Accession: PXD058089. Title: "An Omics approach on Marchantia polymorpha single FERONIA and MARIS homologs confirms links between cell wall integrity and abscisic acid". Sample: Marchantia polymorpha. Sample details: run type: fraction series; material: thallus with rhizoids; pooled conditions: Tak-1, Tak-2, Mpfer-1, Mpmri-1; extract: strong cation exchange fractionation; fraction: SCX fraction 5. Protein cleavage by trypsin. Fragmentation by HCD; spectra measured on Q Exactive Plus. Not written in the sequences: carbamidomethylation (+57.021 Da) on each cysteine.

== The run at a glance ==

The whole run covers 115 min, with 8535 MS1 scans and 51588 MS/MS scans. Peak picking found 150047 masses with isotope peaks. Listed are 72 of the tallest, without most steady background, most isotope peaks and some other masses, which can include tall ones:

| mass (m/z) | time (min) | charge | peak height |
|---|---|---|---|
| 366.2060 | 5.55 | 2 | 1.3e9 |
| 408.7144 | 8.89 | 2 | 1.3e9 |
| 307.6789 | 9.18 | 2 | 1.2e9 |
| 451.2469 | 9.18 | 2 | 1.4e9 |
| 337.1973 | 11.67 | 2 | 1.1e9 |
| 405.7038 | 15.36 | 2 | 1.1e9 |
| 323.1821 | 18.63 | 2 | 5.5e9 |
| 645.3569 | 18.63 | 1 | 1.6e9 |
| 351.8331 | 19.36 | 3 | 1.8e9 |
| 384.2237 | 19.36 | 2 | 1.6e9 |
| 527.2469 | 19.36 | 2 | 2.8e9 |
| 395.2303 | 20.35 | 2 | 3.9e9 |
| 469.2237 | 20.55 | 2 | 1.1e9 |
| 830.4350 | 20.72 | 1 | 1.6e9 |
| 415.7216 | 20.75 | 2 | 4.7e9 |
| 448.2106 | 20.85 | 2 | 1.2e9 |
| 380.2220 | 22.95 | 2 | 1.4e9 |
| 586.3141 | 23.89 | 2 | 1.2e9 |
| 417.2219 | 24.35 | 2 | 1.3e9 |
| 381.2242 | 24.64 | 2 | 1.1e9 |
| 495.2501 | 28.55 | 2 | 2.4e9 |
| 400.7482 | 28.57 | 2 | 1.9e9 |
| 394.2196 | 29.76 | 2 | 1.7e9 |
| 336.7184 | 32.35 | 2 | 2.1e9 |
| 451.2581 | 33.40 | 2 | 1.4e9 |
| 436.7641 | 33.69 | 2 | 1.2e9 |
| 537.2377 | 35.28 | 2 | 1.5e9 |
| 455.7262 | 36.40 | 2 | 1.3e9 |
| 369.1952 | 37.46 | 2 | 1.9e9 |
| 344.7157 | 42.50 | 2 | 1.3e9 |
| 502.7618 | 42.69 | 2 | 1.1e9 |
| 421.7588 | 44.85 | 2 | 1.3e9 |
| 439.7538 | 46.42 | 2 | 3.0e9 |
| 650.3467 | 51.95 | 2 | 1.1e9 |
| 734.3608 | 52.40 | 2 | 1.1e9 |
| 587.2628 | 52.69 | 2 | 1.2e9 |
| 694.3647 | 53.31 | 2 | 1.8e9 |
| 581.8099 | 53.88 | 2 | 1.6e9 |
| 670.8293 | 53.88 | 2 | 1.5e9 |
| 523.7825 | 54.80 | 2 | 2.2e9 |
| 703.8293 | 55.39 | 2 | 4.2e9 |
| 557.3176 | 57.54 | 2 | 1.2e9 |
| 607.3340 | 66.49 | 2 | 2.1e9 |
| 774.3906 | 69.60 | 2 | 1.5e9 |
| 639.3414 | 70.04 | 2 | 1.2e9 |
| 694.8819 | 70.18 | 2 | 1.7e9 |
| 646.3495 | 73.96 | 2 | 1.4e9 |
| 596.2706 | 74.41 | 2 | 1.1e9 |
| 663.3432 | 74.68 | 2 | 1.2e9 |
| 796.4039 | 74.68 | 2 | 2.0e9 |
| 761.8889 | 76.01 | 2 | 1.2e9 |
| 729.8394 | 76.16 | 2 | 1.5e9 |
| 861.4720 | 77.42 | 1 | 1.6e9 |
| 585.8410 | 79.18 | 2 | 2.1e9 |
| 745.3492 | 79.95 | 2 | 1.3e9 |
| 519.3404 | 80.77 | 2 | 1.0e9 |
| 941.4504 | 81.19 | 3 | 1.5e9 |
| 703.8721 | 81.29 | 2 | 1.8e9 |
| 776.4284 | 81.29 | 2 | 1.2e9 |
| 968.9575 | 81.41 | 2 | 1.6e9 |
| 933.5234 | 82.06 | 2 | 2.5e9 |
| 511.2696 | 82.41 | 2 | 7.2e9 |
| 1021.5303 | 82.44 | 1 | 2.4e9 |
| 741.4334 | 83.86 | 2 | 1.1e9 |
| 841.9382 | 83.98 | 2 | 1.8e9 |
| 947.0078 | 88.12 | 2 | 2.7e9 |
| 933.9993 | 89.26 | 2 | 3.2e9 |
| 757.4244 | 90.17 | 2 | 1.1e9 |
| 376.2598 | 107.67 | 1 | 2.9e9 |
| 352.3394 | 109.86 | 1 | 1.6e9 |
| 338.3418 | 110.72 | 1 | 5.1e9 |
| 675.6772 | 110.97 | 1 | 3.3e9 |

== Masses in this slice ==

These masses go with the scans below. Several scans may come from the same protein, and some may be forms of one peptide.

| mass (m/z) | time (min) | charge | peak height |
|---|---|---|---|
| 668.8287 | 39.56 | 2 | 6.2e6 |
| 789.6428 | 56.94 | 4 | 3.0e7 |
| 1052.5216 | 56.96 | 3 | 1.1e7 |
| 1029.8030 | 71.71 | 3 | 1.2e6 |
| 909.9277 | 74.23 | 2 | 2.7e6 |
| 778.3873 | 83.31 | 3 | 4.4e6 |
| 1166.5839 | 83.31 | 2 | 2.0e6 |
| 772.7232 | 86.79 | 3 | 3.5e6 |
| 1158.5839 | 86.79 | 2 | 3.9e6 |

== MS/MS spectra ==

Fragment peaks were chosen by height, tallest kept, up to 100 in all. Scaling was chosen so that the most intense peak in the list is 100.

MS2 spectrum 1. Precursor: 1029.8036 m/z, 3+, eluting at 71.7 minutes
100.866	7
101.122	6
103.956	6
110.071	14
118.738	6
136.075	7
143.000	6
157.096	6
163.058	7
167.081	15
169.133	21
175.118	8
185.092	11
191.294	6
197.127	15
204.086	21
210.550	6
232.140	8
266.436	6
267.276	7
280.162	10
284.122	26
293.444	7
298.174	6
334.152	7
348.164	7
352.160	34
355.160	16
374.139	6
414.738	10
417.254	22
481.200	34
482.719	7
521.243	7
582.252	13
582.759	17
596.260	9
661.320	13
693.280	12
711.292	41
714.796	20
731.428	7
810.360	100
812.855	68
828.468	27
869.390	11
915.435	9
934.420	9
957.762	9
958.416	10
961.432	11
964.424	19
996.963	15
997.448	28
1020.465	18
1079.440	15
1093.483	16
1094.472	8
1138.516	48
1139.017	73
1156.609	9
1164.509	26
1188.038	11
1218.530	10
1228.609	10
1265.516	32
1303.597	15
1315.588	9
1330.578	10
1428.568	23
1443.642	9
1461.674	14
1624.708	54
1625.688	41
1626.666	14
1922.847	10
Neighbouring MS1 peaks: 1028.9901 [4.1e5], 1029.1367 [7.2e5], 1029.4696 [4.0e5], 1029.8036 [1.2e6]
Best match: DVHETEVPADAPSLPVYGEDSTDEDNRK via the M+2 peak (confidence 99%)
From: Uncharacterized protein (AXG93_2265s1120, A0A176WDM4)
Annotation: 417.254: y3+ +NRK, 661.320: y5+ +ED, 964.424: y8+ +STD, 482.719: y8++, 1079.440: y9+ +D, 1265.516: y11+ +GE, 1428.568: y12+ +Y, 714.796: y12++, 1624.708: y14+ +PV, 812.855: y14++, 869.390: y15++ +L, 961.432: y17++ +PS, 996.963: y18++ +A, 1138.516: y21++ +PAD, 1188.038: y22++ +V, 957.762: y26+++, 352.160: b3+ +DVH, 481.200: b4+ +E, 582.252: b5+ +T, 711.292: b6+ +E, 810.360: b7+ +V, 1093.483: b10+ +PAD, 1164.509: b11+ +A, 582.759: b11++, 1461.674: b14+ +PSL, 334.152: b3-H2O+, 693.280: b6-H2O+, 1330.578: b13-H2O+, 1443.642: b14-H2O+, 157.096: int PS-CO, 167.081: int PS-H2O, 169.133: int VP-CO, 185.092: int PS, 197.127: int VP, 280.162: int PSL-H2O, 284.122: int PAD, 298.174: int PSL, 355.160: int PADA, 110.071: H immonium, 136.075: Y immonium, 1139.017: y21++ isotope

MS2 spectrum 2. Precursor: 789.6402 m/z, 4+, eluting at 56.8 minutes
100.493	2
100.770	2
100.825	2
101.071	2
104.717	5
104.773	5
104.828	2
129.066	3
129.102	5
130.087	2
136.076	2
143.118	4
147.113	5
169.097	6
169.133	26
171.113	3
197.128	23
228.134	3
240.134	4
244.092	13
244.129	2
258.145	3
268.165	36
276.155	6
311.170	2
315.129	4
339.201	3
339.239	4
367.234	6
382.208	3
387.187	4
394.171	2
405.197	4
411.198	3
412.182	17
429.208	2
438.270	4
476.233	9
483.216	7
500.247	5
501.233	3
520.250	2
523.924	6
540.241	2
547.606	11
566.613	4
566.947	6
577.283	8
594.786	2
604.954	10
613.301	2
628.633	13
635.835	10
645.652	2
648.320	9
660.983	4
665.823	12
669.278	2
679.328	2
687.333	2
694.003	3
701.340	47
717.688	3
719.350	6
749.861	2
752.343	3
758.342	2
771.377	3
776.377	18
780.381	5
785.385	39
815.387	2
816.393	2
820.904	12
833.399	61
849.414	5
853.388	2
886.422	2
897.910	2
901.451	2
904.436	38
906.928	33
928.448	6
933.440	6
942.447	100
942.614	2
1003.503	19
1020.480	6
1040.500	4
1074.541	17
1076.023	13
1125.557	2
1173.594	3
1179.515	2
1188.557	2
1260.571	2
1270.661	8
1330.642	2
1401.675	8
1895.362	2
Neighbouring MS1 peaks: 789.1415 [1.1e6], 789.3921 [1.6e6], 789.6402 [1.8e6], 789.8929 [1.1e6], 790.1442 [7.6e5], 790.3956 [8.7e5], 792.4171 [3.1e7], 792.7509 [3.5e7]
Best match: KDEQPVEGHPAAAAPAAGDAPVAVAGGAATAEEK via the M+2 peak (confidence 99%)
From: Uncharacterized protein (AXG93_2265s1120, A0A176WDM4)
Annotation: 147.113: y1+ +K, 276.155: y2+ +E, 405.197: y3+ +E, 476.233: y4+ +A, 577.283: y5+ +T, 648.320: y6+ +A, 719.350: y7+ +A, 776.377: y8+ +G, 833.399: y9+ +G, 904.436: y10+ +A, 1003.503: y11+ +V, 1074.541: y12+ +A, 1270.661: y14+ +PV, 635.835: y14++, 244.129: b2+ +KD, 501.233: b4+ +EQ, 1020.480: b9+, 1188.557: b11+ +PA, 594.786: b11++, 1330.642: b13+ +AA, 665.823: b13++, 1401.675: b14+ +A, 701.340: b14++, 749.861: b15++ +P, 500.247: b15+++, 785.385: b16++ +A, 523.924: b16+++, 820.904: b17++ +A, 547.606: b17+++, 849.414: b18++ +G, 566.613: b18+++, 906.928: b19++ +D, 604.954: b19+++, 942.447: b20++ +A, 628.633: b20+++, 660.983: b21+++ +P, 1040.500: b22++ +V, 694.003: b22+++, 1076.023: b23++ +A, 717.688: b23+++, 1125.557: b24++ +V, 129.102: y1-H2O+, 130.087: y1-NH3+, 258.145: y2-H2O+, 387.187: y3-H2O+, 815.387: y9-H2O+, 886.422: y10-H2O+, 483.216: b4-H2O+, 933.440: b20-H2O++, 129.066: int AG, 143.118: int VA-CO, 169.097: int PA, 169.133: int PV-CO, 171.113: int VA, 197.128: int PV, 228.134: int VAG, 240.134: int PAA, 244.092: int AGD, 268.165: int APV, 311.170: int PAAA, 315.129: int AAGD, 339.201: int APVA, 367.234: int PVAV, 382.208: int PAAAA, 412.182: int PAAGD, 438.270: int PVAVA, 520.250: int PVEGH, 101.071: Q immonium, 566.947: b18+++ isotope, 816.393: y9-H2O+ isotope

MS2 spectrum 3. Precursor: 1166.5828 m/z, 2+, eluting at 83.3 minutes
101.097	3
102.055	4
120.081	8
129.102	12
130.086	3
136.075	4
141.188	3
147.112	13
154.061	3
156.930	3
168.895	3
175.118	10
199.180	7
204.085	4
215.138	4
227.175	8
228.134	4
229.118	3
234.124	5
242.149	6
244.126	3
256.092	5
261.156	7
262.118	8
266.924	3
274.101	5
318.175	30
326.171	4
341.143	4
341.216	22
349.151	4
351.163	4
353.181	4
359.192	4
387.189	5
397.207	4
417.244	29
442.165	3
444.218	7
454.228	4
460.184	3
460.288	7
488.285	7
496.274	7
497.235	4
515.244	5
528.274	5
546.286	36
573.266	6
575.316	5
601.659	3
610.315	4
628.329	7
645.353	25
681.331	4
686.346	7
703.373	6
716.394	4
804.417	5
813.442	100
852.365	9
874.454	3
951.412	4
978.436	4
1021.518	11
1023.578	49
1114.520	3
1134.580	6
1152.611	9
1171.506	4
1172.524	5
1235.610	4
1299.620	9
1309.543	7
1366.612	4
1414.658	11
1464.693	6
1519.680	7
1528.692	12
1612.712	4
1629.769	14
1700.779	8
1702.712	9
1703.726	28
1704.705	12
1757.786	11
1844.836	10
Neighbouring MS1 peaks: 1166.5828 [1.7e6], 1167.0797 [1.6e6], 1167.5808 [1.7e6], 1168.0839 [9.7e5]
Best match: LLNFSGATNDM(+15.99)EPLPAVEVGNK (confidence 99%)
From: Uncharacterized protein (AXG93_2265s1120, A0A176WDM4)
Annotation: 147.112: y1+ +K, 261.156: y2+ +N, 318.175: y3+ +G, 417.244: y4+ +V, 546.286: y5+ +E, 645.353: y6+ +V, 716.394: y7+ +A, 813.442: y8+ +P, 1023.578: y10+ +PL, 1152.611: y11+ +E, 1629.769: y15+, 227.175: b2+ +LL, 341.216: b3+ +N, 488.285: b4+ +F, 575.316: b5+ +S, 703.373: b7+ +GA, 804.417: b8+ +T, 129.102: y1-H2O+, 130.086: y1-NH3+, 244.126: y2-NH3+, 528.274: y5-H2O+, 628.329: y6-NH3+, 686.346: b7-NH3+, 199.180: a2+, 460.288: a4+, 1134.580: parent-CH4SO++, 228.134: int LN, 229.118: int VE, 234.124: int NF-CO, 262.118: int NF, 349.151: int NFS, 397.207: int PAVE, 496.274: int PAVEV, 102.055: E immonium, 120.081: F immonium

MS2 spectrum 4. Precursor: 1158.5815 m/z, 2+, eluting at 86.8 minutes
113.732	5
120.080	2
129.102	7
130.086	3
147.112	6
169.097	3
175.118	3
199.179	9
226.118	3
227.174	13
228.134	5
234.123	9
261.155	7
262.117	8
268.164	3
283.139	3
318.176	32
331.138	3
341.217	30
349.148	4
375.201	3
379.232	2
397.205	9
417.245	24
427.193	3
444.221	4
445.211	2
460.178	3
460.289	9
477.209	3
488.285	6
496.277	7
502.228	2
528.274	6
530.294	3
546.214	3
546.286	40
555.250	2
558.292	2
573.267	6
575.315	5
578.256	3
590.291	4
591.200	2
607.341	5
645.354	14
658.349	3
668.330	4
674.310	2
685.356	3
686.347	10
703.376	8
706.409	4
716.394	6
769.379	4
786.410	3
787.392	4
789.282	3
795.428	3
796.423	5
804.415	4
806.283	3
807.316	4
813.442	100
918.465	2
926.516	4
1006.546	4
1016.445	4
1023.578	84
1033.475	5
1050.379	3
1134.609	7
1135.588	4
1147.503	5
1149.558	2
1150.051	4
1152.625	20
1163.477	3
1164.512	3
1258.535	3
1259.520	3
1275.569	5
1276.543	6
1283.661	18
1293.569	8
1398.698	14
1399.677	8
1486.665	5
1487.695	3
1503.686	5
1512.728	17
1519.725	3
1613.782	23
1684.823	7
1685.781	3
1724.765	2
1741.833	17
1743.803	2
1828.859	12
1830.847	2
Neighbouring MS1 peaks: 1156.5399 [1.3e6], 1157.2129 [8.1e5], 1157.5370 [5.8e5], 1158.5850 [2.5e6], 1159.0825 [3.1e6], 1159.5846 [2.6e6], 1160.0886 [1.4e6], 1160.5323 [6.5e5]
Against scan 3, this peptide measures about 16.00 Da lighter. The peaks in common include scan 3's y3+, y4+, y5+, y6+, y7+, y8+, y10+ and y11+. Shifted by that mass: scan 3's y15+ to 1613.782.
Best match: LLNFSGATNDMEPLPAVEVGNK (confidence 99%)
From: Uncharacterized protein (AXG93_2265s1120, A0A176WDM4)
Annotation: 147.112: y1+ +K, 261.155: y2+ +N, 318.176: y3+ +G, 417.245: y4+ +V, 546.286: y5+ +E, 645.354: y6+ +V, 716.394: y7+ +A, 813.442: y8+ +P, 1023.578: y10+ +PL, 1152.625: y11+ +E, 1283.661: y12+ +M, 1398.698: y13+ +D, 1512.728: y14+ +N, 1613.782: y15+ +T, 1684.823: y16+ +A, 1741.833: y17+ +G, 1828.859: y18+ +S, 227.174: b2+ +LL, 341.217: b3+ +N, 488.285: b4+ +F, 575.315: b5+ +S, 703.376: b7+ +GA, 804.415: b8+ +T, 918.465: b9+ +N, 1293.569: b12+ +DME, 129.102: y1-H2O+, 130.086: y1-NH3+, 528.274: y5-H2O+, 795.428: y8-H2O+, 796.423: y8-NH3+, 1006.546: y10-NH3+, 1134.609: y11-H2O+, 1135.588: y11-NH3+, 558.292: b5-NH3+, 686.347: b7-NH3+, 786.410: b8-H2O+, 787.392: b8-NH3+, 1147.503: b11-NH3+, 1275.569: b12-H2O+, 1276.543: b12-NH3+, 199.179: a2+, 460.289: a4+, 1150.051: parent-NH3++, 169.097: int PA, 228.134: int LN, 234.123: int NF-CO, 262.117: int NF, 268.164: int PAV, 331.138: int NFS-H2O, 349.148: int NFS, 375.201: int LNF, 379.232: int PLPA, 397.205: int PAVE, 496.277: int PAVEV, 607.341: int PLPAVE, 120.080: F immonium

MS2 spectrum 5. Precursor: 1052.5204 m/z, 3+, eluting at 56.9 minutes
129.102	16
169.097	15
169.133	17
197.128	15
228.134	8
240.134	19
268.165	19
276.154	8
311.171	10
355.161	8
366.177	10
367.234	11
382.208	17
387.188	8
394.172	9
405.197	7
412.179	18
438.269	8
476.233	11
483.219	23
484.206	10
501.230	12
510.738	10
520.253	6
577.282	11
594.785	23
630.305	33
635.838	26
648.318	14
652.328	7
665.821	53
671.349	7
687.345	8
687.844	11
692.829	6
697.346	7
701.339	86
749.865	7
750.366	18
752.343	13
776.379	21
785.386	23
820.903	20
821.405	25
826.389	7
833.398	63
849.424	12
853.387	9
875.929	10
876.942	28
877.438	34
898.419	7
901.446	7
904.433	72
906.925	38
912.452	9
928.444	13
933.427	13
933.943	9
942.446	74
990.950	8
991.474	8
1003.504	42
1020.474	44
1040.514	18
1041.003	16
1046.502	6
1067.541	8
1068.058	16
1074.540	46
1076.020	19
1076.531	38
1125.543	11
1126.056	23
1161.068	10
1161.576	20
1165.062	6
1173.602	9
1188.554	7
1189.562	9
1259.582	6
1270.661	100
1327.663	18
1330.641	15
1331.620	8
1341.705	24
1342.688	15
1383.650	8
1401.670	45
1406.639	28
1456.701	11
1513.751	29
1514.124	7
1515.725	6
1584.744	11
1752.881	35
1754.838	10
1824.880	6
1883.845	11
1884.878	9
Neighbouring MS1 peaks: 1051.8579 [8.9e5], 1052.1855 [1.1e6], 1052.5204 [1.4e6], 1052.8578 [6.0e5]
Best match: KDEQPVEGHPAAAAPAAGDAPVAVAGGAATAEEK via the M+2 peak (confidence 99%)
From: Uncharacterized protein (AXG93_2265s1120, A0A176WDM4)
Annotation: 276.154: y2+ +EK, 405.197: y3+ +E, 476.233: y4+ +A, 577.282: y5+ +T, 648.318: y6+ +A, 776.379: y8+ +GA, 833.398: y9+ +G, 904.433: y10+ +A, 1003.504: y11+ +V, 1074.540: y12+ +A, 1173.602: y13+ +V, 1270.661: y14+ +P, 635.838: y14++, 1341.705: y15+ +A, 671.349: y15++, 1456.701: y16+ +D, 1513.751: y17+ +G, 1752.881: y20+ +PAA, 876.942: y20++, 912.452: y21++ +A, 1067.541: y25++, 501.230: b4+, 697.346: b6+ +PV, 826.389: b7+ +E, 1020.474: b9+ +GH, 510.738: b9++, 1188.554: b11+ +PA, 594.785: b11++, 1259.582: b12+ +A, 630.305: b12++, 1330.641: b13+ +A, 665.821: b13++, 1401.670: b14+ +A, 701.339: b14++, 749.865: b15++ +P, 785.386: b16++ +A, 820.903: b17++ +A, 849.424: b18++ +G, 906.925: b19++ +D, 942.446: b20++ +A, 1040.514: b22++ +PV, 1076.020: b23++ +A, 1125.543: b24++ +V, 1161.068: b25++ +A, 129.102: y1-H2O+, 387.188: y3-H2O+, 355.161: b3-H2O+, 483.219: b4-H2O+, 484.206: b4-NH3+, 1383.650: b14-H2O+, 692.829: b14-NH3++, 898.419: b19-NH3++, 933.427: b20-H2O++, 933.943: b20-NH3++, 169.097: int PA, 169.133: int PV-CO, 197.128: int PV, 228.134: int VAG, 240.134: int PAA, 268.165: int APV, 311.171: int PAAA, 367.234: int PVAV, 382.208: int PAAAA, 412.179: int PAAGD, 438.269: int PVAVA, 520.253: int PVEGH, 750.366: b15++ isotope, 821.405: b17++ isotope, 877.438: y20++ isotope, 1076.531: b23++ isotope, 1161.576: b25++ isotope, 1189.562: b11+ isotope

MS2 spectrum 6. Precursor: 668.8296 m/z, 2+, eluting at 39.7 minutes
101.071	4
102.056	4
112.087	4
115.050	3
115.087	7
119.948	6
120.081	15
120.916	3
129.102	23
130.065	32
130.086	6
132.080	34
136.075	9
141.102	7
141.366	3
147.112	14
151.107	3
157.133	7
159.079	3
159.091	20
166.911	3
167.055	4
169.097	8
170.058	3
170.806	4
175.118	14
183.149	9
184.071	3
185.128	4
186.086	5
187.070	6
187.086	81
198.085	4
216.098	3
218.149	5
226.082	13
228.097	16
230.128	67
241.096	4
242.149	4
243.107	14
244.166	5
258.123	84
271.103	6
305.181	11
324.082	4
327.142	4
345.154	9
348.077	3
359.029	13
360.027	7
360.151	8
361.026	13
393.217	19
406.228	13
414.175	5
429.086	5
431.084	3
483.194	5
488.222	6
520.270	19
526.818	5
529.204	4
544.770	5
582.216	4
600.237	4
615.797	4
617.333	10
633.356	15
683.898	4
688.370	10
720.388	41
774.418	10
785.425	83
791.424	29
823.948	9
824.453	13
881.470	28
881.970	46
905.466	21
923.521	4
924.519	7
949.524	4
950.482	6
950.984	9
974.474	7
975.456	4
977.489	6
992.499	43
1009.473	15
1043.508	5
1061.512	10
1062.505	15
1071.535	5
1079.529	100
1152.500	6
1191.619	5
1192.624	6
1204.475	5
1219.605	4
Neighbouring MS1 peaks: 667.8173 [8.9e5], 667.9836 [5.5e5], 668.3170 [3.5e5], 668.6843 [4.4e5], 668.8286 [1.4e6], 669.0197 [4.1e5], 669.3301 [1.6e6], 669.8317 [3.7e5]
Best match: AWSSNASLNTSAK (confidence 99%)
From: E2 ubiquitin-conjugating enzyme (AXG93_1593s1180, A0A176WM85)
Annotation: 147.112: y1+ +K, 218.149: y2+ +A, 305.181: y3+ +S, 406.228: y4+ +T, 520.270: y5+ +N, 633.356: y6+ +L, 720.388: y7+ +S, 791.424: y8+ +A, 905.466: y9+ +N, 992.499: y10+ +S, 1079.529: y11+ +S, 258.123: b2+ +AW, 345.154: b3+ +S, 129.102: y1-H2O+, 130.086: y1-NH3+, 1061.512: y11-H2O+, 1062.505: y11-NH3+, 327.142: b3-H2O+, 414.175: b4-H2O+, 529.204: b5-NH3+, 600.237: b6-NH3+, 230.128: a2+, 186.086: int NA, 198.085: int NT-H2O, 216.098: int NT, 360.151: int SSNA, 159.091: W immonium

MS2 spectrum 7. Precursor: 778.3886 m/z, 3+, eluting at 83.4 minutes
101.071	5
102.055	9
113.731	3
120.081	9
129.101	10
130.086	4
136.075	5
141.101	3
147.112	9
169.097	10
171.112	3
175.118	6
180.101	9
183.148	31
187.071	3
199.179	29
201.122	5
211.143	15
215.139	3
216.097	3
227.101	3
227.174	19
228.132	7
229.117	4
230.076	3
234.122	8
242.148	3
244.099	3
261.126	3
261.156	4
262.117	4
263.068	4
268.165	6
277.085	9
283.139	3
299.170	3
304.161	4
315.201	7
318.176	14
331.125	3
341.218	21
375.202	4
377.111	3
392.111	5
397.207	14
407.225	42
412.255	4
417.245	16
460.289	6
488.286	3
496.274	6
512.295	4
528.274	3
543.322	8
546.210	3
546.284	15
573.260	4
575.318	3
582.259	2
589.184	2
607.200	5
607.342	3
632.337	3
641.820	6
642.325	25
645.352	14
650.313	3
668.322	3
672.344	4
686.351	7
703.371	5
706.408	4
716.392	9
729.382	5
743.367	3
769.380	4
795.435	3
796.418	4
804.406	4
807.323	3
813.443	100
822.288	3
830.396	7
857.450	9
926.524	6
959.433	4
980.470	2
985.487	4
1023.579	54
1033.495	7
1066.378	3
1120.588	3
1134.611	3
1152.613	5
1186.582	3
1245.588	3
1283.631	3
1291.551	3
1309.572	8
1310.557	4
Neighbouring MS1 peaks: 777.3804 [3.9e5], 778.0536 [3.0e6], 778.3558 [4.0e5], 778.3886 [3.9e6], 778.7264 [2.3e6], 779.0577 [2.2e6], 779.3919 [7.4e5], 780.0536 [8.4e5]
Best match: LLNFSGATNDM(+15.99)EPLPAVEVGNK via the M+1 peak (confidence 99%)
From: Uncharacterized protein (AXG93_2265s1120, A0A176WDM4)
Annotation: 147.112: y1+ +K, 261.156: y2+ +N, 318.176: y3+ +G, 417.245: y4+ +V, 546.284: y5+ +E, 645.352: y6+ +V, 716.392: y7+ +A, 813.443: y8+ +P, 407.225: y8++, 926.524: y9+ +L, 1023.579: y10+ +P, 512.295: y10++, 1152.613: y11+ +E, 227.174: b2+ +LL, 341.218: b3+ +N, 488.286: b4+ +F, 575.318: b5+ +S, 632.337: b6+ +G, 703.371: b7+ +A, 1033.495: b10+ +TND, 1309.572: b12+ +M(+15.99)E, 129.101: y1-H2O+, 130.086: y1-NH3+, 528.274: y5-H2O+, 795.435: y8-H2O+, 796.418: y8-NH3+, 1134.611: y11-H2O+, 641.820: y12-NH3++, 686.351: b7-NH3+, 1291.551: b12-H2O+, 199.179: a2+, 460.289: a4+, 141.101: int PA-CO, 169.097: int PA, 171.112: int AV, 183.148: int PL-CO, 201.122: int VE-CO, 211.143: int PL, 216.097: int TN, 227.101: int EP, 228.132: int LN, 229.117: int VE, 230.076: int ND, 234.122: int NF-CO, 262.117: int NF, 263.068: int DM(+15.99), 268.165: int PAV, 277.085: int M(+15.99)E, 331.125: int TND, 375.202: int LNF, 377.111: int NDM(+15.99), 392.111: int DM(+15.99)E, 397.207: int PAVE, 496.274: int PAVEV, 607.342: int PLPAVE, 102.055: E immonium, 120.081: F immonium, 642.325: y12-NH3++ isotope

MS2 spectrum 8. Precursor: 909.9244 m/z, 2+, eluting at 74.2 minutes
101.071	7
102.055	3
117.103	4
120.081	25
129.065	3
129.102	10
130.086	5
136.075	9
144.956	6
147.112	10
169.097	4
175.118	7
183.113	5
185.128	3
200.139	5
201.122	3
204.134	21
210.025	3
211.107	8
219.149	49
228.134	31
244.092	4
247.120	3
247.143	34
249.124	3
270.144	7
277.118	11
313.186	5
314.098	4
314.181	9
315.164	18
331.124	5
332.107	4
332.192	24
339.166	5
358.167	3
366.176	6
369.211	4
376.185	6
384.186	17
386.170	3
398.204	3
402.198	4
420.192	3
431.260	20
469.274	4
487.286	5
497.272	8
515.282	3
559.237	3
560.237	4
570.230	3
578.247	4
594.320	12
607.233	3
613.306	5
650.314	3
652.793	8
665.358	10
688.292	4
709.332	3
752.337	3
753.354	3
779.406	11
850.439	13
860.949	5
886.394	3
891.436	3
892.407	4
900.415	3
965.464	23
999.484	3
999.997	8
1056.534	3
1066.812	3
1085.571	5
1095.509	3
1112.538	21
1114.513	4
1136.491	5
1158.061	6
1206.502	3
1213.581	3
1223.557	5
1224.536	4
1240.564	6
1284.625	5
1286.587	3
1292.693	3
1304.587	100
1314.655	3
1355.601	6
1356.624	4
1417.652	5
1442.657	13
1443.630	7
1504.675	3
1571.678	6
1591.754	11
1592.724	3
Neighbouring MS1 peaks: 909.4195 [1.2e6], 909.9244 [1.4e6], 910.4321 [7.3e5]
Best match: no reliable match

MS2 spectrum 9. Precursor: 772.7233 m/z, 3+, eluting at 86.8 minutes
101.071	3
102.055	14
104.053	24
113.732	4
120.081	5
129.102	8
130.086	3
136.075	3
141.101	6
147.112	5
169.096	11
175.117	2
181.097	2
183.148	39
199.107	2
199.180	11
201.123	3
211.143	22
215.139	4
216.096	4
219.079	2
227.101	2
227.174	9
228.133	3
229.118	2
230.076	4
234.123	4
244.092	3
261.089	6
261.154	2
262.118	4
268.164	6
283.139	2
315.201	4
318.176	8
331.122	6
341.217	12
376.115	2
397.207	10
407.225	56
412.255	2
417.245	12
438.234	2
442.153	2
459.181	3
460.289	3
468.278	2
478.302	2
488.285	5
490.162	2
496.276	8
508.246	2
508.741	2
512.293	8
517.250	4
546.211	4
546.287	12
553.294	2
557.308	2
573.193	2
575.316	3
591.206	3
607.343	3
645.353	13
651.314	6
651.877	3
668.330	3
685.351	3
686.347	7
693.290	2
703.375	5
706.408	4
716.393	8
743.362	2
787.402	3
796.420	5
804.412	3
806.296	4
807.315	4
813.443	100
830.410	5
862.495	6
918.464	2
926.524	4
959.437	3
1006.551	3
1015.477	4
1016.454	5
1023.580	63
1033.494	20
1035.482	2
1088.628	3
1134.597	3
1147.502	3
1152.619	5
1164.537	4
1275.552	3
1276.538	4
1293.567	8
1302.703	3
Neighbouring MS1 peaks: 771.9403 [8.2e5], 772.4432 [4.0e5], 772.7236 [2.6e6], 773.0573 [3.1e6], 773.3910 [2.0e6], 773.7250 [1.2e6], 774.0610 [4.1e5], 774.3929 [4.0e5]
Same neutral mass as scan 4, at another charge and at about the same time. Shared peaks include that scan's y3+, y4+, y5+, y6+, y7+, y8+, y10+ and y11+.
Best match: LLNFSGATNDMEPLPAVEVGNK (confidence 99%)
From: Uncharacterized protein (AXG93_2265s1120, A0A176WDM4)
Annotation: 147.112: y1+ +K, 261.154: y2+ +N, 318.176: y3+ +G, 417.245: y4+ +V, 546.287: y5+ +E, 645.353: y6+ +V, 716.393: y7+ +A, 813.443: y8+ +P, 407.225: y8++, 926.524: y9+ +L, 1023.580: y10+ +P, 512.293: y10++, 1152.619: y11+ +E, 227.174: b2+ +LL, 341.217: b3+ +N, 488.285: b4+ +F, 575.316: b5+ +S, 703.375: b7+ +GA, 918.464: b9+ +TN, 1033.494: b10+ +D, 1164.537: b11+ +M, 1293.567: b12+ +E, 129.102: y1-H2O+, 130.086: y1-NH3+, 796.420: y8-NH3+, 1006.551: y10-NH3+, 557.308: b5-H2O+, 686.347: b7-NH3+, 787.402: b8-NH3+, 1015.477: b10-H2O+, 1147.502: b11-NH3+, 1275.552: b12-H2O+, 1276.538: b12-NH3+, 199.180: a2+, 460.289: a4+, 141.101: int PA-CO, 169.096: int PA, 183.148: int PL-CO, 199.107: int EP-CO, 201.123: int VE-CO, 211.143: int PL, 216.096: int TN, 227.101: int EP, 228.133: int LN, 229.118: int VE, 230.076: int ND, 234.123: int NF-CO, 261.089: int ME, 262.118: int NF, 268.164: int PAV, 331.122: int TND, 376.115: int DME, 397.207: int PAVE, 478.302: int PLPAV, 490.162: int NDME, 496.276: int PAVEV, 553.294: int PAVEVG, 607.343: int PLPAVE, 102.055: E immonium, 104.053: M immonium, 120.081: F immonium

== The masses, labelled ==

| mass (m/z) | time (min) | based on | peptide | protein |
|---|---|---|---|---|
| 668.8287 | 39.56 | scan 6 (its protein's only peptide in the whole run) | AWSSNASLNTSAK | E2 ubiquitin-conjugating enzyme (A0A176WM85) (rests on one peptide) |
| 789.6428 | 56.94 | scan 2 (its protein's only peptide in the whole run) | KDEQPVEGHPAAAAPAAGDAPVAVAGGAATAEEK via the M+2 peak | Uncharacterized protein (A0A176WDM4) (rests on one peptide) |
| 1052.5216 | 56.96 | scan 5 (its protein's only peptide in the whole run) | KDEQPVEGHPAAAAPAAGDAPVAVAGGAATAEEK via the M+2 peak | Uncharacterized protein (A0A176WDM4) (rests on one peptide) |
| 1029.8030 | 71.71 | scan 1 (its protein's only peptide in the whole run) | DVHETEVPADAPSLPVYGEDSTDEDNRK via the M+2 peak | Uncharacterized protein (A0A176WDM4) (rests on one peptide) |
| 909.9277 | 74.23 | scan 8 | no label | - |
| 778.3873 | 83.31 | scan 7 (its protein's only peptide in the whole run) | LLNFSGATNDM(+15.99)EPLPAVEVGNK via the M+1 peak | Uncharacterized protein (A0A176WDM4) (rests on one peptide) |
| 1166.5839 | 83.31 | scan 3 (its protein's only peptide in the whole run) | LLNFSGATNDM(+15.99)EPLPAVEVGNK | Uncharacterized protein (A0A176WDM4) (rests on one peptide) |
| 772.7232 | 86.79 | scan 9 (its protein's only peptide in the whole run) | LLNFSGATNDMEPLPAVEVGNK | Uncharacterized protein (A0A176WDM4) (rests on one peptide) |
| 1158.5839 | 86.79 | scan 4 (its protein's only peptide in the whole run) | LLNFSGATNDMEPLPAVEVGNK | Uncharacterized protein (A0A176WDM4) (rests on one peptide) |

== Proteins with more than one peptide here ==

- Scans 1, 2, 3, 4, 5, 7 and 9: 3 peptides of Uncharacterized protein (AXG93_2265s1120, A0A176WDM4). These scans cover residues 41-74, 337-364 and 474-495 of its 735 residues.